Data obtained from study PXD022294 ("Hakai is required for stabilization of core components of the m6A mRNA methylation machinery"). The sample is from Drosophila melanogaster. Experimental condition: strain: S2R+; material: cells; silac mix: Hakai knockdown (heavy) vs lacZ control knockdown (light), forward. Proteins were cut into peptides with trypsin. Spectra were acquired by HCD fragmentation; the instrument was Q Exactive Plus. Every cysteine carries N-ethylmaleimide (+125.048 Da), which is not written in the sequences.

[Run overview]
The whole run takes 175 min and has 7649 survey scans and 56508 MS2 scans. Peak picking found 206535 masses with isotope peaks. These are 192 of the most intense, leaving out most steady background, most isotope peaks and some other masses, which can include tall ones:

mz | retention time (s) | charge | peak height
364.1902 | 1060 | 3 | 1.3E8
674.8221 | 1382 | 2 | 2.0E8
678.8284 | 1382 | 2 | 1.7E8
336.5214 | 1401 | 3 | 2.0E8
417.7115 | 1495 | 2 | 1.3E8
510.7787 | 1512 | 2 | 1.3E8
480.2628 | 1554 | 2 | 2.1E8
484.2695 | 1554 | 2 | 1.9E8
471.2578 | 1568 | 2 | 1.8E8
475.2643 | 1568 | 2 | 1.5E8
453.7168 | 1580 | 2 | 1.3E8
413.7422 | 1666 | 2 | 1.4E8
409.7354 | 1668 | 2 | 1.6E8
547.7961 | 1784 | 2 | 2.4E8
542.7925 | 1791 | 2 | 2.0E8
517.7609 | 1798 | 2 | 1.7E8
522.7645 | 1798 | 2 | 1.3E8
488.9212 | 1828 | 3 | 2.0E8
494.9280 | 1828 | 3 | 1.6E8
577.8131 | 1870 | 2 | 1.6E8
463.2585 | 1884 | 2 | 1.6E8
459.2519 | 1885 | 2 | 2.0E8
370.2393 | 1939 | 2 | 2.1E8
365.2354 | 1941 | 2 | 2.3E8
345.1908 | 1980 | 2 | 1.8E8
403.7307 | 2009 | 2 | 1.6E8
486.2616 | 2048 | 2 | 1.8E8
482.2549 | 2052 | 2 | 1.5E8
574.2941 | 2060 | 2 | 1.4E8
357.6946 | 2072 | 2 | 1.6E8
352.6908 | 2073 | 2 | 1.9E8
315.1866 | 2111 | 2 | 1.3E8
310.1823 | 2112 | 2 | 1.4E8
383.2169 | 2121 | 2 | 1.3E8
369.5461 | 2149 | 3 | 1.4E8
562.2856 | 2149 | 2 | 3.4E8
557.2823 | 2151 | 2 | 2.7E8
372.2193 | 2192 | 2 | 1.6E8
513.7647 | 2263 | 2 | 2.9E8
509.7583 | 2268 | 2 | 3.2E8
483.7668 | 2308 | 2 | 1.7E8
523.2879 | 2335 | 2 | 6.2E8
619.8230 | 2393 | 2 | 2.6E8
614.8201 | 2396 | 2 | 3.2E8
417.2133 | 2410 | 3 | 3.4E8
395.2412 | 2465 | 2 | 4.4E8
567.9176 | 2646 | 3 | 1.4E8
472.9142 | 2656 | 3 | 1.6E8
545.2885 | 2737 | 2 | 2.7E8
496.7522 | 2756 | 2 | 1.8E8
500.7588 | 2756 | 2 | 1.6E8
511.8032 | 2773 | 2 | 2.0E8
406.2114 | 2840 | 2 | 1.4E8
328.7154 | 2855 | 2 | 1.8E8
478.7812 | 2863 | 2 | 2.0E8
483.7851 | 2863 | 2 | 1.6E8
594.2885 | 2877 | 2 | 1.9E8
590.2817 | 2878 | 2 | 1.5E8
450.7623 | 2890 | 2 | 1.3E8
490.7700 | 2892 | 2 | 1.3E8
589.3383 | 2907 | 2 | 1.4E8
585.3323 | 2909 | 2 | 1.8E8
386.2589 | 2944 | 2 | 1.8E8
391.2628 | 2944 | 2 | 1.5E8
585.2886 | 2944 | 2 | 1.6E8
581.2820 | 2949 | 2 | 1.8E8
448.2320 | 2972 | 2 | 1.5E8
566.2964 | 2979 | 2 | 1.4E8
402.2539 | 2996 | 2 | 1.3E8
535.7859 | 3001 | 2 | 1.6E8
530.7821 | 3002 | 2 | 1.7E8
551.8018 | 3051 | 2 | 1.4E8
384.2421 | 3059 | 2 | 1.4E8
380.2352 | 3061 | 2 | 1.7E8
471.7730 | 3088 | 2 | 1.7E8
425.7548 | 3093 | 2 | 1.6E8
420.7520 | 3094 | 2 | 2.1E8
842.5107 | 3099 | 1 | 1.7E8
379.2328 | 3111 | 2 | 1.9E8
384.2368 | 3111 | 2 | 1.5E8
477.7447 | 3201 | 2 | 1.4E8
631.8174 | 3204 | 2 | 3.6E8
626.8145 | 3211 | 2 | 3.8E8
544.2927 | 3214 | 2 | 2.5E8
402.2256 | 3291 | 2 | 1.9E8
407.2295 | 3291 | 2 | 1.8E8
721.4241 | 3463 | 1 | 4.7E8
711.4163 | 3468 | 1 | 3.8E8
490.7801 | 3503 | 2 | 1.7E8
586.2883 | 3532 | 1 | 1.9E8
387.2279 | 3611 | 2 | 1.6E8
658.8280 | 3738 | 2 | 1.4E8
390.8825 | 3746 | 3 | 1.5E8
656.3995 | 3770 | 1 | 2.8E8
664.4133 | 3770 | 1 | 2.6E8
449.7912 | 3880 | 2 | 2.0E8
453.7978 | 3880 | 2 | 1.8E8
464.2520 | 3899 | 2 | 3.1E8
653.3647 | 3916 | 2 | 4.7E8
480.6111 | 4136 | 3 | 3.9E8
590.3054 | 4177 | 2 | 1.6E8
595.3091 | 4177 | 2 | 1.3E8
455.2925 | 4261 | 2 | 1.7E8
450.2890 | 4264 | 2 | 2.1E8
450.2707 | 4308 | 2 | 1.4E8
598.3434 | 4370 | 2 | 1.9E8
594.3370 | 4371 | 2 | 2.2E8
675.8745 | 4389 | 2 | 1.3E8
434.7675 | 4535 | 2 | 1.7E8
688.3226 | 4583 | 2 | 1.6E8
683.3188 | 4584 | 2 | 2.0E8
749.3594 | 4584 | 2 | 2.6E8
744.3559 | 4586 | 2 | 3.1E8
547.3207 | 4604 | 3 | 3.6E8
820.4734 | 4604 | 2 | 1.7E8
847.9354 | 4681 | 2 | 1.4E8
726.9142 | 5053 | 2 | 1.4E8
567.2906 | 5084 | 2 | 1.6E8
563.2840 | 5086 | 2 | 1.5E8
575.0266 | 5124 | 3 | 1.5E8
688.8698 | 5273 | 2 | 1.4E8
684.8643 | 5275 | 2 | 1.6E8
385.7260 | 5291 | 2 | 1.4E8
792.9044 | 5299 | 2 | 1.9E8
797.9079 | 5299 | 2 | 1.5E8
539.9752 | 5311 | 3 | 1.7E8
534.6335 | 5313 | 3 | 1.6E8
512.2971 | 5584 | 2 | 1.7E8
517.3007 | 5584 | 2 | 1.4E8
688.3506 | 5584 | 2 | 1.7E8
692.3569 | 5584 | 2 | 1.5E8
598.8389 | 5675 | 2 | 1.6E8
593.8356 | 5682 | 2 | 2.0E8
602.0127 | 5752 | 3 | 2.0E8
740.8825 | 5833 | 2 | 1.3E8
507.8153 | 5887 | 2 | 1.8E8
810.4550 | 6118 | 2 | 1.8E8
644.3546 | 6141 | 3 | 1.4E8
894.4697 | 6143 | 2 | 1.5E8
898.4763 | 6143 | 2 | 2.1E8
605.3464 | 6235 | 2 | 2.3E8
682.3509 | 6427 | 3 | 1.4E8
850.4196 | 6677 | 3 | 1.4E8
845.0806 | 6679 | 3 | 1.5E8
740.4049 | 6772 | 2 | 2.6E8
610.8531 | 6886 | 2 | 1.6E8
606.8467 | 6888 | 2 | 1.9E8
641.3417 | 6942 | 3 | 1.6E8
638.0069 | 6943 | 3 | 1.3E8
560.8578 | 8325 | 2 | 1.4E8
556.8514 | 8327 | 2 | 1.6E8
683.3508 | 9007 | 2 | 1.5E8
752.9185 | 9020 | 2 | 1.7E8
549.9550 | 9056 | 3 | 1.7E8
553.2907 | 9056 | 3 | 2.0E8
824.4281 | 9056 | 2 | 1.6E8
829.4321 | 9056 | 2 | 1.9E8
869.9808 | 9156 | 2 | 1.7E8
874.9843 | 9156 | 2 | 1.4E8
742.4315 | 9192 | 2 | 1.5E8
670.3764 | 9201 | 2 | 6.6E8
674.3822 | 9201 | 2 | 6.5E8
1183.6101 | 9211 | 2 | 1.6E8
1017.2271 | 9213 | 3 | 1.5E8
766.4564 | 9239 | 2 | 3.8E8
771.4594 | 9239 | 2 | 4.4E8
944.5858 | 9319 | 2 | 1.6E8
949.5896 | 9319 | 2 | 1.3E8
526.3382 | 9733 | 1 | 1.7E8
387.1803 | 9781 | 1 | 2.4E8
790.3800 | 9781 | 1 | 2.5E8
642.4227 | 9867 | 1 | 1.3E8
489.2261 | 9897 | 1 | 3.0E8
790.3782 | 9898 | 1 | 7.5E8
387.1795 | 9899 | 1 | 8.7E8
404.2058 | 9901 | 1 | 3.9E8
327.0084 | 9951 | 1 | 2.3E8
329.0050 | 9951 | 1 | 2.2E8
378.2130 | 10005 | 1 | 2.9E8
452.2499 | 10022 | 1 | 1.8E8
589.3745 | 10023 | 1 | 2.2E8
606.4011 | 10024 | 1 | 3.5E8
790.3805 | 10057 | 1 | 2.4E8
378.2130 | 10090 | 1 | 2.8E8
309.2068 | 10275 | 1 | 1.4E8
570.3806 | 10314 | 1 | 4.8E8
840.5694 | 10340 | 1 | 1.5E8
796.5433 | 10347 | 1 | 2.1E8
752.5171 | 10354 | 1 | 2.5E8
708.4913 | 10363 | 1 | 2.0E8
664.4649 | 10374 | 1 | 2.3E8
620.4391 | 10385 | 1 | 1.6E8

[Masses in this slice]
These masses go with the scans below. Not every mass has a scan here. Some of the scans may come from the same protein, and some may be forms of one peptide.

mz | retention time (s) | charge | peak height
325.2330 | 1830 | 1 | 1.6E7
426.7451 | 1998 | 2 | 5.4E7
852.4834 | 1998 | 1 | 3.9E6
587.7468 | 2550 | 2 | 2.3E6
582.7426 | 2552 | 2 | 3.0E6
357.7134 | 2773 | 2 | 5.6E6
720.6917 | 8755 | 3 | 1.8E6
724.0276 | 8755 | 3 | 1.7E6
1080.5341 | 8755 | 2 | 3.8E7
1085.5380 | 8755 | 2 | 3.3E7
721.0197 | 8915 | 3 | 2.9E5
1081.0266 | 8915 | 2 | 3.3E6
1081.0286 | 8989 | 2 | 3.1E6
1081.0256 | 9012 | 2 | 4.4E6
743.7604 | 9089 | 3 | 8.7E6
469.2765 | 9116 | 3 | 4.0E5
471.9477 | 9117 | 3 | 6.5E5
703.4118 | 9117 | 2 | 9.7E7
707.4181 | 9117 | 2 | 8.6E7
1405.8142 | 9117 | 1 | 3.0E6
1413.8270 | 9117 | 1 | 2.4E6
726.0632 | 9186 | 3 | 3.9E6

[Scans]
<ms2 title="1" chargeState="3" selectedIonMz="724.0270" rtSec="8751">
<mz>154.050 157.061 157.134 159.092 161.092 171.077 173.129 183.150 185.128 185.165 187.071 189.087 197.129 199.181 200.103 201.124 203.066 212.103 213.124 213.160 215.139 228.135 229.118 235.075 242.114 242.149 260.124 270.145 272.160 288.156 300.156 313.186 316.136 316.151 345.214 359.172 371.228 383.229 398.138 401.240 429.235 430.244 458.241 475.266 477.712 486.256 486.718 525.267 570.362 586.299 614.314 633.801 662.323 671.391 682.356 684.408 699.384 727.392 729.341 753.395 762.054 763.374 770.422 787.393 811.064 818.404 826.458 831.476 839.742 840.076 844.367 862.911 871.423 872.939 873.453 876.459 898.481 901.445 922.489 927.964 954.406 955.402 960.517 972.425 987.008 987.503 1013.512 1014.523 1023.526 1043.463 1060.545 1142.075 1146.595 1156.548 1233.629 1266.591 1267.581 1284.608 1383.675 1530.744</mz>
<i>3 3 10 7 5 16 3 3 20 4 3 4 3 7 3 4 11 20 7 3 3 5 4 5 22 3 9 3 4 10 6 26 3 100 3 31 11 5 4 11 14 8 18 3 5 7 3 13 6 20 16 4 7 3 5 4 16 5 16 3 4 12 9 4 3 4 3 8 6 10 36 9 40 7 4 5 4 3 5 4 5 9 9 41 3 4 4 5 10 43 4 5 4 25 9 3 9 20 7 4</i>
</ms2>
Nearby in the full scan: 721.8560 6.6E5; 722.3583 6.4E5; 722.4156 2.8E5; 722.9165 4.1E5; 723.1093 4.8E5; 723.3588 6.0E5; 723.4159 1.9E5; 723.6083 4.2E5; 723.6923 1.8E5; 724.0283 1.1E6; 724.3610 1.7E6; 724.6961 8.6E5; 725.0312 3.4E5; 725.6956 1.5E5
Marked peaks: y1 185.128, y3 371.228, y4 486.256, y5 614.314, y6 729.341, y7 844.367, y8 972.425, y8^2 486.718, y9 1043.463, y10 1156.548, y11 1284.608, y12 1383.675, y13 1530.744, y15^2 871.423, y16^2 927.964, b2 203.066, b3 316.151, b4 429.235, b7 787.393, b9 1014.523, y8-NH3 955.402, y8-H2O^2 477.712, y11-H2O 1266.591, y11-NH3 1267.581, y11-H2O^2 633.801, y15-NH3^2 862.911, a3 288.156, a4 401.240, internal AQ 200.103, internal DL-CO 201.124, internal PN 212.103, internal VQ 228.135, internal DL 229.118, internal QL 242.149, internal QLA 313.186, internal PNF 359.172, internal PNFV 458.241, internal PNFVQ 586.299, internal PNFVQL 699.384
Peptide call: SDLIPNFVQLAQDDQDSVR[Label:13C(6)15N(4)] (99%)

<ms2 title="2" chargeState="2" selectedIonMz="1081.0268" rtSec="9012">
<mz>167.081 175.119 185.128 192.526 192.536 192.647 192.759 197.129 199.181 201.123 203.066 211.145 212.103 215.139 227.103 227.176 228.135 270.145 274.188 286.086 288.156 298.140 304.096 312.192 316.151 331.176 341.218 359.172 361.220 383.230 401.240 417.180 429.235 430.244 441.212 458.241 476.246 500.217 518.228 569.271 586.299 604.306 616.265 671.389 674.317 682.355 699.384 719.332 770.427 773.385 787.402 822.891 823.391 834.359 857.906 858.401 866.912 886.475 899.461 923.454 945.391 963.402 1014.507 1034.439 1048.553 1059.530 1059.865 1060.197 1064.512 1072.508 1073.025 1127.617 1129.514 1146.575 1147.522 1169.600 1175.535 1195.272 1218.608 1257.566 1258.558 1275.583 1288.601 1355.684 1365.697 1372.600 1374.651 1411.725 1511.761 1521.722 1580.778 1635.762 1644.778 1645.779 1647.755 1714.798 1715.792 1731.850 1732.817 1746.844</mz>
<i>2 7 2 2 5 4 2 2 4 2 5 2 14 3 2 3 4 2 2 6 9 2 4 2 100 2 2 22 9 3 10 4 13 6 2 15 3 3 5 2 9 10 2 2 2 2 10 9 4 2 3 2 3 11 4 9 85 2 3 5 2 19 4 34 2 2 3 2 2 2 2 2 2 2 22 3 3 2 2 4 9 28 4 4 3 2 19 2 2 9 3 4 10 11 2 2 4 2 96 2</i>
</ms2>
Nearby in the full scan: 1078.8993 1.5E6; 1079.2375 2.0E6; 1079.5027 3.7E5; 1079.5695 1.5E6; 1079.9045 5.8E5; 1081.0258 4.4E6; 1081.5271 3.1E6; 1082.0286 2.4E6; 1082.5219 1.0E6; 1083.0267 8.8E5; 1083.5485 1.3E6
Compared with scan 1, the neutral mass is about 9.02 Da lighter. Recurring here: scan 1's b2, b3, b4 and b7. Moved by the same mass: that scan's y8 to 963.402, y9 to 1034.439, y10 to 1147.522, y11 to 1275.583, y12 to 1374.651.
Marked peaks: y1 175.119, y2 274.188, y3 361.220, y4 476.246, y5 604.306, y6 719.332, y7 834.359, y8 963.402, y9 1034.439, y10 1147.522, y11 1275.583, y12 1374.651, y13 1521.722, y14 1635.762, y15 1732.817, y15^2 866.912, y16^2 923.454, b2 203.066, b3 316.151, b4 429.235, b7 787.402, b8 886.475, b10 1127.617, y4-H2O 458.241, y5-H2O 586.299, y8-H2O 945.391, y10-H2O 1129.514, y11-H2O 1257.566, y11-NH3 1258.558, y15-H2O 1714.798, y15-NH3 1715.792, y15-H2O^2 857.906, y15-NH3^2 858.401, b3-H2O 298.140, a3 288.156, a4 401.240, p-NH3^2 1072.508, internal LA 185.128, internal LI-CO 199.181, internal IP 211.145, internal PN 212.103, internal LI 227.176, internal VQ 228.135, internal VQL 341.218, internal PNF 359.172, internal PNFVQL 699.384
Peptide call: SDLIPNFVQLAQ[Deamidated]DDQDSVR (99%)

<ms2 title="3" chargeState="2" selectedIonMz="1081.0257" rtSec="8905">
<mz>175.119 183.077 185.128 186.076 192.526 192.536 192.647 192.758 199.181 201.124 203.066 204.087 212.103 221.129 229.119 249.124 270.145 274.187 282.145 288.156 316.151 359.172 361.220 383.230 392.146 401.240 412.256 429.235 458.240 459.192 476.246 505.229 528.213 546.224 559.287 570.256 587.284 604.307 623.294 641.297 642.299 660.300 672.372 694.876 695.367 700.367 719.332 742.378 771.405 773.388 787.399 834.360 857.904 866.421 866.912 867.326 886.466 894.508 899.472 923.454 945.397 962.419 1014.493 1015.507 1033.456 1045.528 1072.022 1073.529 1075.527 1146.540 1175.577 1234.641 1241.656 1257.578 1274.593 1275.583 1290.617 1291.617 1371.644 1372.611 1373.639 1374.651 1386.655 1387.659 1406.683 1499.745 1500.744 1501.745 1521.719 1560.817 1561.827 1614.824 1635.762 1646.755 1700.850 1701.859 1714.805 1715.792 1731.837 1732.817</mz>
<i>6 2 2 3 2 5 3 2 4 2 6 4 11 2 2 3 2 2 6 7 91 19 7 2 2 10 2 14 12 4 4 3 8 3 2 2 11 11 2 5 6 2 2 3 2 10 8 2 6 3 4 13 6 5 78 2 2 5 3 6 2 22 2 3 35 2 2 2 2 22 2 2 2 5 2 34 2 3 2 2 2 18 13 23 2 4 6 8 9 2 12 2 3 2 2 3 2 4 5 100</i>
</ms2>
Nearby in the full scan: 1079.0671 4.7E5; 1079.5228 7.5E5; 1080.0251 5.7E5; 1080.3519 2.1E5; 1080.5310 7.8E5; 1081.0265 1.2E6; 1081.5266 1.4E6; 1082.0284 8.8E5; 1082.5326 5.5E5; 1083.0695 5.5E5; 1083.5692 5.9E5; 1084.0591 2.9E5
Same precursor as scan 2, but 2 min earlier. A modification may sit on another residue here, which would move the fragments between the two sites. The peaks in common include scan 2's y7, y11, y12, y13, y14, y15, y15^2 and y16^2.
Marked peaks: y1 175.119, y2 274.187, y3 361.220, y4 476.246, y5 604.307, y6 719.332, y7 834.360, y8 962.419, y9 1033.456, y10 1146.540, y11 1275.583, y12 1374.651, y13 1521.719, y14 1635.762, y15 1732.817, y15^2 866.912, y16^2 923.454, b2 203.066, b3 316.151, b4 429.235, b7 787.399, b8 886.466, b9 1015.507, y4-H2O 458.240, y5-NH3 587.284, y8-NH3 945.397, y11-H2O 1257.578, y15-H2O 1714.805, y15-NH3 1715.792, y15-H2O^2 857.904, a3 288.156, a4 401.240, p-H2O^2 1072.022, internal LA 185.128, internal DL-CO 201.124, internal PN 212.103, internal DL 229.119, internal PNF 359.172, internal PNFVQ[Deamidated]L 700.367
Peptide call: SDLIPNFVQ[Deamidated]LAQDDQDSVR (99%)

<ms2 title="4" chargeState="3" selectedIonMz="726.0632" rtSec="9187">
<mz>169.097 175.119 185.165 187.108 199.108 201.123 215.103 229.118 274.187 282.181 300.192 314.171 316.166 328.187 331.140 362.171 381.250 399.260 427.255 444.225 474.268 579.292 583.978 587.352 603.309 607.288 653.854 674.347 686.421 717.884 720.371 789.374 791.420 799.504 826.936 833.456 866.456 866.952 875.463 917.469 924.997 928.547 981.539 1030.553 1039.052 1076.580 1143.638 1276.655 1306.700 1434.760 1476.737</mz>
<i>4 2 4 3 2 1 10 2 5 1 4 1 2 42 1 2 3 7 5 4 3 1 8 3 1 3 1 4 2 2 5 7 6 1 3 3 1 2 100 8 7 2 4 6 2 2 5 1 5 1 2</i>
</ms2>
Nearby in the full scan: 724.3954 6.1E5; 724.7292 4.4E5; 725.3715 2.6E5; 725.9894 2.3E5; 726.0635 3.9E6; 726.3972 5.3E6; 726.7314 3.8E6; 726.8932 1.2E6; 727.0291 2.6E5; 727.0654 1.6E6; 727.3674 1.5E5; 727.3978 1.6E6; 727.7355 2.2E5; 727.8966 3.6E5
Marked peaks: y1 175.119, y2 274.187, y4 474.268, y5 603.309, y6 674.347, y7 789.374, y8 917.469, y9 1030.553, y10 1143.638, y11 1306.700, y11^2 653.854, y12 1434.760, y12^2 717.884, y13^2 791.420, y14^2 826.936, y15^2 875.463, y16^2 924.997, y17^2 981.539, y18^2 1039.052, b2 215.103, b3 328.187, b4 427.255, y15-H2O^2 866.456, y15-NH3^2 866.952, a2 187.108, a3 300.192, a4 399.260, internal PA 169.097, internal DL-CO 201.123, internal DL 229.118, internal PAF 316.166, internal LVPA 381.250, internal PAFQ 444.225, internal PAFQY 607.288, internal PAFQYL 720.371
Peptide call: VDLVPAFQYLLKDAEAEVR (99%)

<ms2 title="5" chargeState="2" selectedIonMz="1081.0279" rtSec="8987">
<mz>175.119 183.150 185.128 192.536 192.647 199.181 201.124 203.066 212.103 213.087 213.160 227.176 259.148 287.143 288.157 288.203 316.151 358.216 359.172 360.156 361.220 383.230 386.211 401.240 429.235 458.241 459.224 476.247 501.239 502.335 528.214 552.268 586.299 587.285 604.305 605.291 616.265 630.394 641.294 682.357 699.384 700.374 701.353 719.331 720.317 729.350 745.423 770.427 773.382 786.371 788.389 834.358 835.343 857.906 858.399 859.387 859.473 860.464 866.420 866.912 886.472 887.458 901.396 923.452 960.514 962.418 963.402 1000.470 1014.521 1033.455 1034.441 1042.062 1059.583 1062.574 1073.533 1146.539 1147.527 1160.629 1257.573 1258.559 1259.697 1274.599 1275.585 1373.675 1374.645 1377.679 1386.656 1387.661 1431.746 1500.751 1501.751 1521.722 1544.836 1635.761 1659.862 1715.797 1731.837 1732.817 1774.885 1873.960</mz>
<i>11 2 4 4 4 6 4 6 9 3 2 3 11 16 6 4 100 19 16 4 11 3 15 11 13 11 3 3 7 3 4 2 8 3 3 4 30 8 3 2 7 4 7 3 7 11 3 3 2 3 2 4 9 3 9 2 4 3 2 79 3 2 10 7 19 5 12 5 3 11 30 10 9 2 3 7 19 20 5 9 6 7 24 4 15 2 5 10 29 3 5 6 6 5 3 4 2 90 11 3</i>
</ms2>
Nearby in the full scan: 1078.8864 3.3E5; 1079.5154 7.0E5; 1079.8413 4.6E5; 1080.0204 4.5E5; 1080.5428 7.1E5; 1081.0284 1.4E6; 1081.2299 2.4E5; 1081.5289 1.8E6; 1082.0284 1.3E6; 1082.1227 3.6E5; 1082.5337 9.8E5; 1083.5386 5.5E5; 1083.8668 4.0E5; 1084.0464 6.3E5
Same precursor as scan 2 and at about the same time. A modification may sit on another residue here, which would move the fragments between the two sites. Shared peaks include scan 2's y10, y11, y12, y13, y14, y15, y15^2 and y16^2.
Marked peaks: y1 175.119, y3 361.220, y4 476.247, y5 605.291, y6 720.317, y7 835.343, y8 963.402, y9 1034.441, y10 1147.527, y11 1275.585, y12 1374.645, y13 1521.722, y14 1635.761, y15 1732.817, y15^2 866.912, y16^2 923.452, b2 203.066, b3 316.151, b4 429.235, b8 886.472, b9 1014.521, y4-H2O 458.241, y4-NH3 459.224, y5-H2O 587.285, y11-H2O 1257.573, y11-NH3 1258.559, y15-NH3 1715.797, y15-H2O^2 857.906, y15-NH3^2 858.399, a3 288.157, a4 401.240, internal LA 185.128, internal LI-CO 199.181, internal PN 212.103, internal LI 227.176, internal PNF 359.172, internal PNFVQ 586.299, internal PNFVQL 699.384
Peptide call: SDLIPNFVQLAQDDQ[Deamidated]DSVR (65%); SDLIPNFVQLAQ[Deamidated]DDQDSVR (30%)

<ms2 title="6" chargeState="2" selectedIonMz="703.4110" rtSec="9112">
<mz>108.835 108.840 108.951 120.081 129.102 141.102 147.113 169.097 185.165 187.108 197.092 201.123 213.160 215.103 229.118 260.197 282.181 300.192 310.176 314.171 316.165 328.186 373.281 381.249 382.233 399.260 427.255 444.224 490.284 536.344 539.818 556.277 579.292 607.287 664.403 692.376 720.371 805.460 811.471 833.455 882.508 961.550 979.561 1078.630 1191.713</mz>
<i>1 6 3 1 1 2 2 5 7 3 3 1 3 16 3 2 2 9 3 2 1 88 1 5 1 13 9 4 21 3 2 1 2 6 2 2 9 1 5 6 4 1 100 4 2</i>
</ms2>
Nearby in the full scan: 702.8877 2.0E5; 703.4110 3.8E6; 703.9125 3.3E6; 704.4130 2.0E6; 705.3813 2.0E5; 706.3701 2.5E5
Relative to scan 4, the neutral mass is about 770.36 Da lighter. Shared peaks include that scan's b2, b3 and b4. Shifted by that mass: scan 4's y8 to 147.113 (y1 here), y9 to 260.197 (y2 here), y10 to 373.281 (y3 here), y11 to 536.344 (y4 here), y12 to 664.403 (y5 here).
Marked peaks: y1 147.113, y2 260.197, y3 373.281, y4 536.344, y5 664.403, y6 811.471, y7 882.508, y8 979.561, y8^2 490.284, y9 1078.630, y9^2 539.818, y10 1191.713, b2 215.103, b3 328.186, b4 427.255, y1-H2O 129.102, b2-H2O 197.092, b3-H2O 310.176, a2 187.108, a3 300.192, a4 399.260, internal PA-CO 141.102, internal PA 169.097, internal LV-CO 185.165, internal DL-CO 201.123, internal LV 213.160, internal DL 229.118, internal PAF 316.165, internal LVPA 381.249, internal PAFQ 444.224, internal PAFQY 607.287, internal PAFQYL 720.371, imm(F) 120.081
Peptide call: VDLVPAFQYLLK (99%)

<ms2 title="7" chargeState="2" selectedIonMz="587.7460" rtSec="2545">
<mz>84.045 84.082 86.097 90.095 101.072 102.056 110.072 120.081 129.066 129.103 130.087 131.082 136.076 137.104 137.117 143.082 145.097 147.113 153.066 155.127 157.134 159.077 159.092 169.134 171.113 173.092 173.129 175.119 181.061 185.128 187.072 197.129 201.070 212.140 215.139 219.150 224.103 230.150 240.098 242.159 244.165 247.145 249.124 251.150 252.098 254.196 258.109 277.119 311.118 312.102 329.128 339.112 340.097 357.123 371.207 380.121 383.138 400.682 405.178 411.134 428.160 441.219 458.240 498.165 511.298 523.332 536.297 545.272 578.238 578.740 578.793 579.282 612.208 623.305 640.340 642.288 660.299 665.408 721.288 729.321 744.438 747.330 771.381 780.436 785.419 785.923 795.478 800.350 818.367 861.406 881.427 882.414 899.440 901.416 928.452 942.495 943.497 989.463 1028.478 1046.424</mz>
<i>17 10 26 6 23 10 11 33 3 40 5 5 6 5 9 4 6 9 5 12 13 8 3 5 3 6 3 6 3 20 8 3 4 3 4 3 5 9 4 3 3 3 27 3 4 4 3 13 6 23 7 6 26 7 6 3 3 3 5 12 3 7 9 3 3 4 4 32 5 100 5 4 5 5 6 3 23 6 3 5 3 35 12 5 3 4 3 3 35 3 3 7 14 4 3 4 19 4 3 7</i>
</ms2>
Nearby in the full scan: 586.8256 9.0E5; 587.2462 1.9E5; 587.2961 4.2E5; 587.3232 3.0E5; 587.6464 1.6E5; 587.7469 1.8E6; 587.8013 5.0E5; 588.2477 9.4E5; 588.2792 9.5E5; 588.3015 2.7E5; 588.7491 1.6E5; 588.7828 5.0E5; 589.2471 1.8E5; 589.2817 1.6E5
Marked peaks: y1 185.128, y2 371.207, y3 458.240, y4 545.272, y5 660.299, y6 747.330, y7 818.367, y8 1046.424, b2 357.123, b3 428.160, y5-H2O 642.288, y6-H2O 729.321, y7-H2O 800.350, y7-H2O^2 400.682, b2-H2O 339.112, b2-NH3 340.097, b3-NH3 411.134, b4-NH3 498.165, b5-H2O 612.208, a1 101.072, a2 329.128, p-H2O^2 578.740, internal AS-CO 131.082, internal AS 159.077, imm(Q-NH3) 84.045, imm(W) 159.092
Peptide call: QCASDSSWR[Label:13C(6)15N(4)] (99%)

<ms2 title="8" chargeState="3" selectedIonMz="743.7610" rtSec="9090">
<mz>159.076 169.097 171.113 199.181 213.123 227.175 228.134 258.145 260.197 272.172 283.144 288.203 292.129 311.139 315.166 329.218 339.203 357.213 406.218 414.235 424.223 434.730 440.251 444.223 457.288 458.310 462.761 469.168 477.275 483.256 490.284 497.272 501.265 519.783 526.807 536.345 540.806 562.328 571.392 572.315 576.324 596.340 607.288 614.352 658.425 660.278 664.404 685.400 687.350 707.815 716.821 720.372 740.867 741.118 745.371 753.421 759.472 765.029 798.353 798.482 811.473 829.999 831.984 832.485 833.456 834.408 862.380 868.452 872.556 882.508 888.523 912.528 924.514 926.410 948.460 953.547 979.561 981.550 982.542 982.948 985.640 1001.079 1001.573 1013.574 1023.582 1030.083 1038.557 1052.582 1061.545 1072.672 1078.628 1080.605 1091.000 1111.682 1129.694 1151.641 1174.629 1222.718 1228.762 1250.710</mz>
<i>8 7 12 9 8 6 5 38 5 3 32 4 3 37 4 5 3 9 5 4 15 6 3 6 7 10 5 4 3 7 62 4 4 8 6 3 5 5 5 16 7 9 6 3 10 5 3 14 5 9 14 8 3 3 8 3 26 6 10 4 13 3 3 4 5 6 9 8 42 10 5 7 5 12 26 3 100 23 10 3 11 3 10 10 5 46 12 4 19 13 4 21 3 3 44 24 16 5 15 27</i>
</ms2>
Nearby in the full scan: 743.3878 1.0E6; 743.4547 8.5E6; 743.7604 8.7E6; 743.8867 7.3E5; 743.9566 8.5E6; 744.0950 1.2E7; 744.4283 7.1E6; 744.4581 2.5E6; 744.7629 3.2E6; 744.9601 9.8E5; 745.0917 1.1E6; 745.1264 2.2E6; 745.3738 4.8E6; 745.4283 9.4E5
Relative to scan 6, this peptide measures about 823.45 Da heavier. Recurring here: that scan's y2, y4, y5, y6, y7, y8, y8^2 and y9. Shifted by that mass: scan 6's b2 to 1038.557 (b10 here), b3 to 1151.641 (b11 here), b4 to 1250.710 (b12 here).
Marked peaks: y2 260.197, y4 536.345, y5 664.404, y6 811.473, y7 882.508, y8 979.561, y8^2 490.284, y9 1078.628, y14^2 831.984, y15^2 888.523, y17^2 1001.573, y18^2 1030.083, b2 171.113, b3 228.134, b10 1038.557, b10^2 519.783, b11 1151.641, b11^2 576.324, b12 1250.710, a12 1222.718, internal PAFQ 444.223, internal PAFQY 607.288, internal PAFQYL 720.372, y14^2 13C 832.485
Peptide call: AVGPEITRVDLVPAFQYLLK (99%)
Apparently also in the isolation window: YFLINFCQAIK (2+, m/z 742.89): b2 311.139, b3 424.223, y5 687.350, y7 948.460, y8 1061.545, y9 1174.629

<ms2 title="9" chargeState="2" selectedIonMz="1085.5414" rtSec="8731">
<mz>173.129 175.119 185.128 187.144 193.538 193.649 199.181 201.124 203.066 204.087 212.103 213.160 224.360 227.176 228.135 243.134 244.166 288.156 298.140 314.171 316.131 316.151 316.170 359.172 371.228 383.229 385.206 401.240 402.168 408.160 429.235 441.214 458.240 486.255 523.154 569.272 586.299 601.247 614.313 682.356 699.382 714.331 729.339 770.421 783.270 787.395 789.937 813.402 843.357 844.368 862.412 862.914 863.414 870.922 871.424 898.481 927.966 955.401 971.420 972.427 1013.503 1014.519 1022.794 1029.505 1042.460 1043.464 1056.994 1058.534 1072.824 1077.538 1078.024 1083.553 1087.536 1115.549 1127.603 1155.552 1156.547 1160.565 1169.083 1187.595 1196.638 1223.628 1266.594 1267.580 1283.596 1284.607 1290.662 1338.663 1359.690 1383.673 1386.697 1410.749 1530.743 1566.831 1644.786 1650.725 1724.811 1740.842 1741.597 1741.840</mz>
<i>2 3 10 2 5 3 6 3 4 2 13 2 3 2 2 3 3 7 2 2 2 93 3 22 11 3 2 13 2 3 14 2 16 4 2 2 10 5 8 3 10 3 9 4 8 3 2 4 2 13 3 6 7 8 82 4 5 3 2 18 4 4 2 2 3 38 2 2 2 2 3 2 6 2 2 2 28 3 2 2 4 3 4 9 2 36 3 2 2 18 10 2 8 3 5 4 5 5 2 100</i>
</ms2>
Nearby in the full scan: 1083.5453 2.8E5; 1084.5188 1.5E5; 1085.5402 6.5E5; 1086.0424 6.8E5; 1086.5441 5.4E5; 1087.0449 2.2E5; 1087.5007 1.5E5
Same neutral mass as scan 1, in a different charge state and at about the same time. Recurring here: scan 1's y8, y9, y10, y11, y12, y13, y15^2 and y16^2.
Marked peaks: y1 185.128, y3 371.228, y4 486.255, y5 614.313, y6 729.339, y7 844.368, y8 972.427, y9 1043.464, y10 1156.547, y11 1284.607, y12 1383.673, y13 1530.743, y14 1644.786, y15 1741.840, y15^2 871.424, y16^2 927.966, b2 203.066, b3 316.151, b4 429.235, b7 787.395, b9 1014.519, b10 1127.603, y8-NH3 955.401, y11-H2O 1266.594, y11-NH3 1267.580, y15-NH3 1724.811, y15-H2O^2 862.412, y15-NH3^2 862.914, b3-H2O 298.140, a3 288.156, a4 401.240, internal LI-CO 199.181, internal PN 212.103, internal LI 227.176, internal VQ 228.135, internal PNF 359.172, internal PNFV 458.240, internal PNFVQ 586.299, internal PNFVQL 699.382, y15-NH3^2 13C 863.414
Peptide call: SDLIPNFVQLAQDDQDSVR[Label:13C(6)15N(4)] (99%)

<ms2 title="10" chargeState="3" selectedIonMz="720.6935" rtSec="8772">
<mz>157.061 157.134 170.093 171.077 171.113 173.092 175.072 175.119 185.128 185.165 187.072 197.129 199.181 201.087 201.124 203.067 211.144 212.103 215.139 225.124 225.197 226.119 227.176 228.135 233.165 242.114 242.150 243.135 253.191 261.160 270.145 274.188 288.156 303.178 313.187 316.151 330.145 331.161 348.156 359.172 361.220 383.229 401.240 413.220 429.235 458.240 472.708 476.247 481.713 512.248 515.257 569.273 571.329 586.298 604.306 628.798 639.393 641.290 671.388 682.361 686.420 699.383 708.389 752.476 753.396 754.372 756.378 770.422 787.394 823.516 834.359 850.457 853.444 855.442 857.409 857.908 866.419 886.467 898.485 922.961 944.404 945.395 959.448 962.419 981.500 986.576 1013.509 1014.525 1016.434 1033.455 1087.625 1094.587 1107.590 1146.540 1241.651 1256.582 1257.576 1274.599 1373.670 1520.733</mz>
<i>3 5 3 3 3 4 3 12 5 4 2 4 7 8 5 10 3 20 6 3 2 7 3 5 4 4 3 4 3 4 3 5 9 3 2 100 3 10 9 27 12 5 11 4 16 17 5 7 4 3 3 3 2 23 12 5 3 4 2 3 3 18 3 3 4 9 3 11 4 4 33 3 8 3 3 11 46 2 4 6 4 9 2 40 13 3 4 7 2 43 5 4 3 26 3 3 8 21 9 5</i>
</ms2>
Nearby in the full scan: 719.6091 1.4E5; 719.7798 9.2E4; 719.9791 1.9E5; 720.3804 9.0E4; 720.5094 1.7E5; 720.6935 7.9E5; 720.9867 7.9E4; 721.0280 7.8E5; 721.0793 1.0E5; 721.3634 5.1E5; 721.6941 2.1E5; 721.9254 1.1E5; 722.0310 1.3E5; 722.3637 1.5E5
Relative to scan 3, this peptide measures about 0.98 Da lighter. Recurring here: that scan's y2, y3, y4, y5, y7, y8, y9 and y10. Moved by the same mass, divided by the ion's charge: scan 3's b9 to 1014.525, y11 to 1274.599, y12 to 1373.670, y13 to 1520.733, y15^2 to 866.419.
Marked peaks: y1 175.119, y2 274.188, y3 361.220, y4 476.247, y5 604.306, y7 834.359, y8 962.419, y8^2 481.713, y9 1033.455, y10 1146.540, y11 1274.599, y12 1373.670, y13 1520.733, y15^2 866.419, y16^2 922.961, b2 203.067, b3 316.151, b4 429.235, b7 787.394, b8 886.467, b9 1014.525, y4-H2O 458.240, y5-H2O 586.298, y8-H2O 944.404, y8-NH3 945.395, y8-H2O^2 472.708, y9-NH3 1016.434, y11-H2O 1256.582, y11-NH3 1257.576, y11-H2O^2 628.798, y15-H2O^2 857.409, y15-NH3^2 857.908, a2 175.072, a3 288.156, a4 401.240, internal LA-CO 157.134, internal LA 185.128, internal LI-CO 199.181, internal IP 211.144, internal PN 212.103, internal LI 227.176, internal VQ 228.135, internal QL 242.150, internal QLA 313.187, internal PNF 359.172, internal PNFVQL 699.383
Peptide call: SDLIPNFVQLAQDDQDSVR (99%)

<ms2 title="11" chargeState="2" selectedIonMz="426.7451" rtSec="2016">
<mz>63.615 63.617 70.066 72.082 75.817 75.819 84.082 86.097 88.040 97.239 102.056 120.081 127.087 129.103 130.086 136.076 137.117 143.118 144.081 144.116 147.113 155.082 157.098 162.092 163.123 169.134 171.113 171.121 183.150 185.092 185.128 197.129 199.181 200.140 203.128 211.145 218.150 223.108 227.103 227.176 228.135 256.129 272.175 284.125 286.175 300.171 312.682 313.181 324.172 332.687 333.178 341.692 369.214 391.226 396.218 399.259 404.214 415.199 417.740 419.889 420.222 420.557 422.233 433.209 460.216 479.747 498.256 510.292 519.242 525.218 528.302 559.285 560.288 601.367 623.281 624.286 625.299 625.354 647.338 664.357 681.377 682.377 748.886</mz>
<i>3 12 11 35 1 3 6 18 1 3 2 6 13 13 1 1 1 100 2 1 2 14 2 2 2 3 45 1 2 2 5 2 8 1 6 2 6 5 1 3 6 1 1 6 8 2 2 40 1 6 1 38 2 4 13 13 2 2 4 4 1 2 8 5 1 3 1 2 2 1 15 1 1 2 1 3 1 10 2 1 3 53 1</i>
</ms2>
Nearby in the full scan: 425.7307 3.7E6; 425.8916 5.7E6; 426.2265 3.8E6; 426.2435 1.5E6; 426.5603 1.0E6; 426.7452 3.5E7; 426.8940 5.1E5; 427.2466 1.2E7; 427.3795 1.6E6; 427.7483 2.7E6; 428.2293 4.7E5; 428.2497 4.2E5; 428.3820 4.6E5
Against scan 8, the neutral mass is about 1376.79 Da lighter. The peaks in common include that scan's b2 and b3. Moved by the same mass, divided by the ion's charge: that scan's y17^2 to 313.181 (y5^2 here), y18^2 to 341.692 (y6^2 here).
Marked peaks: y1 185.128, y2 286.175, y3 399.259, y4 528.302, y5 625.354, y5^2 313.181, y6 682.377, y6^2 341.692, y7^2 391.226, b2 171.113, b3 228.135, y4-H2O 510.292, y6-H2O^2 332.687, y6-NH3^2 333.178, a2 143.118, a3 200.140, p-H2O^2 417.740, internal GP-CO 127.087, internal VG-CO 129.103, internal GP 155.082, internal VG 157.098, internal PE 227.103, internal GPE 284.125, imm(P) 70.066, imm(V) 72.082, imm(L/I) 86.097, imm(E) 102.056
Peptide call: AVGPEITR[Label:13C(6)15N(4)] (99%)

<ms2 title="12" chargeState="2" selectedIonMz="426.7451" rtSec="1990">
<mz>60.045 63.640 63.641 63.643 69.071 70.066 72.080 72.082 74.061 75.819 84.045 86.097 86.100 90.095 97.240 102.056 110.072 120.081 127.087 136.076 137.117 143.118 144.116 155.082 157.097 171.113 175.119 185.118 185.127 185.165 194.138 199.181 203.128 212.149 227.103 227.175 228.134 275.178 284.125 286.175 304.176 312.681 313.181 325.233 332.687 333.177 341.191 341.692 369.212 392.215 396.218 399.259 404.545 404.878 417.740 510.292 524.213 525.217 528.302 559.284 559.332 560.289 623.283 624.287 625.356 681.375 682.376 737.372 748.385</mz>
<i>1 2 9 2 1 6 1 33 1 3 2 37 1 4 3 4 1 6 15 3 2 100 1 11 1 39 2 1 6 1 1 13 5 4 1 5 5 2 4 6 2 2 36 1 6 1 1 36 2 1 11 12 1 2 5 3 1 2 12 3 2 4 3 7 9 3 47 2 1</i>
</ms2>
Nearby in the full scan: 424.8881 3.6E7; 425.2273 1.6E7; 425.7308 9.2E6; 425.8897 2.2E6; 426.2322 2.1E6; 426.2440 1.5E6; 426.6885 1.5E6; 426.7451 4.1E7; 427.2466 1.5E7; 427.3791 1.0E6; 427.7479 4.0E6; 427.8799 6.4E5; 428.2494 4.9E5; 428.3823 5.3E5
The same precursor as scan 11 and at about the same time. Shared peaks include that scan's y1, y2, y3, y4, y5, y5^2, y6 and y6^2.
Marked peaks: y1 185.127, y2 286.175, y3 399.259, y4 528.302, y5 625.356, y5^2 313.181, y6 682.376, y6^2 341.692, b2 171.113, b3 228.134, y4-H2O 510.292, y5-H2O^2 304.176, y6-H2O^2 332.687, y6-NH3^2 333.177, a2 143.118, p-H2O^2 417.740, internal GP-CO 127.087, internal GP 155.082, internal VG 157.097, internal PE 227.103, internal GPE 284.125, imm(P) 70.066, imm(V) 72.082, imm(T) 74.061, imm(E-H2O) 84.045, imm(L/I) 86.097, imm(E) 102.056
Peptide call: AVGPEITR[Label:13C(6)15N(4)] (99%)

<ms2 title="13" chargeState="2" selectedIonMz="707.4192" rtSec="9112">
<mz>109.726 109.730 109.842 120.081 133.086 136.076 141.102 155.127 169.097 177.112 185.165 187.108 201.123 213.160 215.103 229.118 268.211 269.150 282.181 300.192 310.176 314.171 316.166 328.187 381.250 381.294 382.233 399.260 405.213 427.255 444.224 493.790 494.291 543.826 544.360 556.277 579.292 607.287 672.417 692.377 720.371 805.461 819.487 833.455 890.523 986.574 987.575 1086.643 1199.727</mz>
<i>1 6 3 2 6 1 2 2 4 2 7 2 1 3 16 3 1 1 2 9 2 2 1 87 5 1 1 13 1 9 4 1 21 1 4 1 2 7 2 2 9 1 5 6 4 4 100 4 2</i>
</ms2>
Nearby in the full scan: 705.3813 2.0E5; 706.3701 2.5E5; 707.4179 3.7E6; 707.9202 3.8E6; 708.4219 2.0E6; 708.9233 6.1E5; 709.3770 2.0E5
Against scan 6, the neutral mass is about 8.02 Da heavier. The peaks in common include that scan's b2, b3 and b4. Shifted by that mass: scan 6's y1 to 155.127, y2 to 268.211, y3 to 381.294, y4 to 544.360, y5 to 672.417.
Marked peaks: y1 155.127, y2 268.211, y3 381.294, y4 544.360, y5 672.417, y6 819.487, y7 890.523, y8 987.575, y8^2 494.291, y9 1086.643, y9^2 543.826, y10 1199.727, b2 215.103, b3 328.187, b4 427.255, b3-H2O 310.176, a2 187.108, a3 300.192, a4 399.260, internal PA-CO 141.102, internal PA 169.097, internal LV-CO 185.165, internal DL-CO 201.123, internal LV 213.160, internal DL 229.118, internal PAF 316.166, internal LVPA 381.250, internal QYL 405.213, internal PAFQ 444.224, internal PAFQY 607.287, internal PAFQYL 720.371, imm(F) 120.081, imm(Y) 136.076
Peptide call: VDLVPAFQYLLK[Label:13C(6)15N(2)] (99%)

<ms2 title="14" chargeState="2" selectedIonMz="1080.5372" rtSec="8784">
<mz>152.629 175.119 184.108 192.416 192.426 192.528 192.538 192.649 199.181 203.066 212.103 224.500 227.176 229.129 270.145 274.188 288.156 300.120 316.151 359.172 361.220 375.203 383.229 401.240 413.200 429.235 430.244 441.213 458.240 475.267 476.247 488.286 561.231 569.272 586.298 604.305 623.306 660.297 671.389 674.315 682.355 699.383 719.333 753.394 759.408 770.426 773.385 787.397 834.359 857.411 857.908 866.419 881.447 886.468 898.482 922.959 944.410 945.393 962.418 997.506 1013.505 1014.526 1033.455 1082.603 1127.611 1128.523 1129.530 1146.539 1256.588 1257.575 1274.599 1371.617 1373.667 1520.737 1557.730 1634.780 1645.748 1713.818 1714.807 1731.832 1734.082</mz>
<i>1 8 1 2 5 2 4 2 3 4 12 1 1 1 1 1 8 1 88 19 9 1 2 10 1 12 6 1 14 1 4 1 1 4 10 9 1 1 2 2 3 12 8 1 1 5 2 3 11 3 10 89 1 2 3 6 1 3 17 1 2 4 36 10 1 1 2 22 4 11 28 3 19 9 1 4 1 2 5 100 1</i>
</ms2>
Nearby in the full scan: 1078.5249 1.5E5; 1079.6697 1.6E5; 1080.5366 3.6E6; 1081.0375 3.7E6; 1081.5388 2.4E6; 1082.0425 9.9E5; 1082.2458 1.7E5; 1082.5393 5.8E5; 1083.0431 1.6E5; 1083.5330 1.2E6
Same neutral mass as scan 10, at another charge and at about the same time. Recurring here: scan 10's y8, y9, y10, y11, y12, y13, y15^2 and y16^2.
Marked peaks: y1 175.119, y2 274.188, y3 361.220, y4 476.247, y5 604.305, y6 719.333, y7 834.359, y8 962.418, y9 1033.455, y10 1146.539, y11 1274.599, y12 1373.667, y13 1520.737, y14 1634.780, y15 1731.832, y15^2 866.419, y16^2 922.959, b2 203.066, b3 316.151, b4 429.235, b7 787.397, b8 886.468, b9 1014.526, b10 1127.611, y4-H2O 458.240, y5-H2O 586.298, y8-H2O 944.410, y8-NH3 945.393, y10-H2O 1128.523, y11-H2O 1256.588, y11-NH3 1257.575, y15-H2O 1713.818, y15-NH3 1714.807, y15-H2O^2 857.411, y15-NH3^2 857.908, b6-NH3 623.306, b9-NH3 997.506, a3 288.156, a4 401.240, a7 759.408, internal PN-CO 184.108, internal LI-CO 199.181, internal PN 212.103, internal LI 227.176, internal PNF 359.172, internal FVQ 375.203, internal FVQL 488.286, internal PNFVQL 699.383
Peptide call: SDLIPNFVQLAQDDQDSVR (99%)

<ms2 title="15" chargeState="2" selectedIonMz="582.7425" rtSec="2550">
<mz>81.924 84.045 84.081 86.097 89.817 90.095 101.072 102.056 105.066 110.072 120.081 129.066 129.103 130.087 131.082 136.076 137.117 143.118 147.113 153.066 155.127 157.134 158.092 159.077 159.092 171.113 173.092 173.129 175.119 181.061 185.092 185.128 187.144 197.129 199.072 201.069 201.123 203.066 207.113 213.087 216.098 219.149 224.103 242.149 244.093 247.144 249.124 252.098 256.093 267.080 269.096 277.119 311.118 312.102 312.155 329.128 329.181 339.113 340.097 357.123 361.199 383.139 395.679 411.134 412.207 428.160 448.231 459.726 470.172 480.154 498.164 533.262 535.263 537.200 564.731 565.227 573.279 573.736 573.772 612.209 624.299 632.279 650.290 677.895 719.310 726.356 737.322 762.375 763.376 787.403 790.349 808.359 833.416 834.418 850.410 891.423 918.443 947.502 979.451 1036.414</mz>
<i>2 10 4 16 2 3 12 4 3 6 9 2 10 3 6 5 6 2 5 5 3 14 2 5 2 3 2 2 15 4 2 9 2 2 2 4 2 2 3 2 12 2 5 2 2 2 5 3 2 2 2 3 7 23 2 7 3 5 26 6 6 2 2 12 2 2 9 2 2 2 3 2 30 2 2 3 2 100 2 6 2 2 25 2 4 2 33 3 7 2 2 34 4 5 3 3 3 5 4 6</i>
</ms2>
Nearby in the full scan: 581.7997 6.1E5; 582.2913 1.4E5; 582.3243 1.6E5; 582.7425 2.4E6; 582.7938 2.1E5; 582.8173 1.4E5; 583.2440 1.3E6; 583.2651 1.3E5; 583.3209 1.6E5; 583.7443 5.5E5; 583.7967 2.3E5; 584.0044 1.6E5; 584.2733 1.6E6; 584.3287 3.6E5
Against scan 7, the neutral mass is about 10.01 Da lighter. Recurring here: that scan's b2 and b3. Moved by the same mass: that scan's y1 to 175.119, y2 to 361.199, y3 to 448.231, y4 to 535.263, y5 to 650.290.
Marked peaks: y1 175.119, y2 361.199, y3 448.231, y4 535.263, y5 650.290, y6 737.322, y7 808.359, y8 1036.414, b2 357.123, b3 428.160, y1-NH3 158.092, y5-H2O 632.279, y6-H2O 719.310, y7-H2O 790.349, y7-H2O^2 395.679, b2-H2O 339.113, b2-NH3 340.097, b3-NH3 411.134, b4-NH3 498.164, b5-H2O 612.209, a1 101.072, a2 329.128, p-H2O^2 573.736, internal AS-CO 131.082, internal AS 159.077, internal SD 203.066, imm(Q-NH3) 84.045, imm(W) 159.092
Peptide call: QCASDSSWR (99%)

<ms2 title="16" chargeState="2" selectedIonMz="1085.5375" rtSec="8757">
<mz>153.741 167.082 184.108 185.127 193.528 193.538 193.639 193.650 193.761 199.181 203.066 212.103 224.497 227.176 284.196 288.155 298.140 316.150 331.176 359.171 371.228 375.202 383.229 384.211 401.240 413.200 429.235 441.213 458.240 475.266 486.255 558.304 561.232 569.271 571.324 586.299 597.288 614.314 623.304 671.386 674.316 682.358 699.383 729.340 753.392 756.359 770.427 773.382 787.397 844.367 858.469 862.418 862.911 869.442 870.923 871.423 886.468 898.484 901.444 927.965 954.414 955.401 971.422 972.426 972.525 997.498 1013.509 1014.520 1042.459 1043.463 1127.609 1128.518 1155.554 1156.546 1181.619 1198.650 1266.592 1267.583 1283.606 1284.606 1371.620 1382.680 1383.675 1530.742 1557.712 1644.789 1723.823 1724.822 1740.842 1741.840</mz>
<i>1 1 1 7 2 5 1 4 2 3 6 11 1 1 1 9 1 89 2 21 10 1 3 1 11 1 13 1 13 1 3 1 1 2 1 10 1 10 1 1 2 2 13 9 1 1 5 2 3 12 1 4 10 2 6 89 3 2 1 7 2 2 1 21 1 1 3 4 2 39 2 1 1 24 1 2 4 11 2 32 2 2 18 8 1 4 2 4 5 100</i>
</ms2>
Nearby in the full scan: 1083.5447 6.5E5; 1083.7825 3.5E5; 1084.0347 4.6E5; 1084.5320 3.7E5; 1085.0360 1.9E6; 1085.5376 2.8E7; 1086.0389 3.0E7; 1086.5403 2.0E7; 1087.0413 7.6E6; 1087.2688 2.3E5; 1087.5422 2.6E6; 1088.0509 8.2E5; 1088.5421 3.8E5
Same neutral mass as scan 1, at another charge and at about the same time. Shared peaks include that scan's y8, y9, y10, y11, y12, y13, y15^2 and y16^2.
Marked peaks: y1 185.127, y2 284.196, y3 371.228, y4 486.255, y5 614.314, y6 729.340, y7 844.367, y8 972.426, y9 1043.463, y10 1156.546, y11 1284.606, y12 1383.675, y13 1530.742, y14 1644.789, y15 1741.840, y15^2 871.423, y16^2 927.965, b2 203.066, b3 316.150, b4 429.235, b7 787.397, b8 886.468, b9 1014.520, b10 1127.609, b11 1198.650, y5-NH3 597.288, y8-H2O 954.414, y8-NH3 955.401, y11-H2O 1266.592, y11-NH3 1267.583, y15-H2O 1723.823, y15-NH3 1724.822, y15-H2O^2 862.418, y15-NH3^2 862.911, b3-H2O 298.140, b6-NH3 623.304, b8-NH3 869.442, b9-NH3 997.498, b11-NH3 1181.619, a3 288.155, a4 401.240, a8 858.469, internal PN-CO 184.108, internal LI-CO 199.181, internal PN 212.103, internal LI 227.176, internal PNF 359.171, internal FVQ 375.202, internal PNFV 458.240, internal PNFVQ 586.299, internal PNFVQL 699.383
Peptide call: SDLIPNFVQLAQDDQDSVR[Label:13C(6)15N(4)] (99%)

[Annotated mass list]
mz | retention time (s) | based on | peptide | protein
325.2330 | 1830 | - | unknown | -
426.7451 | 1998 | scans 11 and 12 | AVGPEITR[Label:13C(6)15N(4)] | Pp2A-29B
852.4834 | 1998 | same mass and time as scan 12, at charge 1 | AVGPEITR[Label:13C(6)15N(4)] | Pp2A-29B
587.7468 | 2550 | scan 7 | QCASDSSWR[Label:13C(6)15N(4)] | Pp2A-29B
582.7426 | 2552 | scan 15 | QCASDSSWR | Pp2A-29B
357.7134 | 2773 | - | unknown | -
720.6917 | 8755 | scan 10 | SDLIPNFVQLAQDDQDSVR | Pp2A-29B
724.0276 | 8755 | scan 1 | SDLIPNFVQLAQDDQDSVR[Label:13C(6)15N(4)] | Pp2A-29B
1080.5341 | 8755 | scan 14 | SDLIPNFVQLAQDDQDSVR | Pp2A-29B
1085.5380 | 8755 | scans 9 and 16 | SDLIPNFVQLAQDDQDSVR[Label:13C(6)15N(4)] | Pp2A-29B
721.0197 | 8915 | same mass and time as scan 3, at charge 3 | SDLIPNFVQ[Deamidated]LAQDDQDSVR | Pp2A-29B
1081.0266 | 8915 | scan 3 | SDLIPNFVQ[Deamidated]LAQDDQDSVR | Pp2A-29B
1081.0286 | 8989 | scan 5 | SDLIPNFVQLAQDDQ[Deamidated]DSVR (site uncertain) | Pp2A-29B
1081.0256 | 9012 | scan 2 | SDLIPNFVQLAQ[Deamidated]DDQDSVR | Pp2A-29B
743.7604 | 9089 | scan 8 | AVGPEITRVDLVPAFQYLLK | Pp2A-29B
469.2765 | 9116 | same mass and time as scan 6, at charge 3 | VDLVPAFQYLLK | Pp2A-29B
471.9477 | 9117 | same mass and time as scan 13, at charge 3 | VDLVPAFQYLLK[Label:13C(6)15N(2)] | Pp2A-29B
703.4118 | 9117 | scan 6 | VDLVPAFQYLLK | Pp2A-29B
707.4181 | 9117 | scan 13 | VDLVPAFQYLLK[Label:13C(6)15N(2)] | Pp2A-29B
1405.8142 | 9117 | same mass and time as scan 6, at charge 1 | VDLVPAFQYLLK | Pp2A-29B
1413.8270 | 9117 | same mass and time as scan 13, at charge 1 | VDLVPAFQYLLK[Label:13C(6)15N(2)] | Pp2A-29B
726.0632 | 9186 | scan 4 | VDLVPAFQYLLKDAEAEVR | Pp2A-29B

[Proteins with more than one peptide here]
- Scans 1, 2, 3, 4, 5, 6, 7, 8, 9, 10, 11, 12, 13, 14, 15 and 16: 6 peptides of Serine/threonine-protein phosphatase PP2A 65 kDa regulatory subunit (Pp2A-29B, P36179). These scans cover residues 205-223, 252-260 and 275-301 of its 591 residues.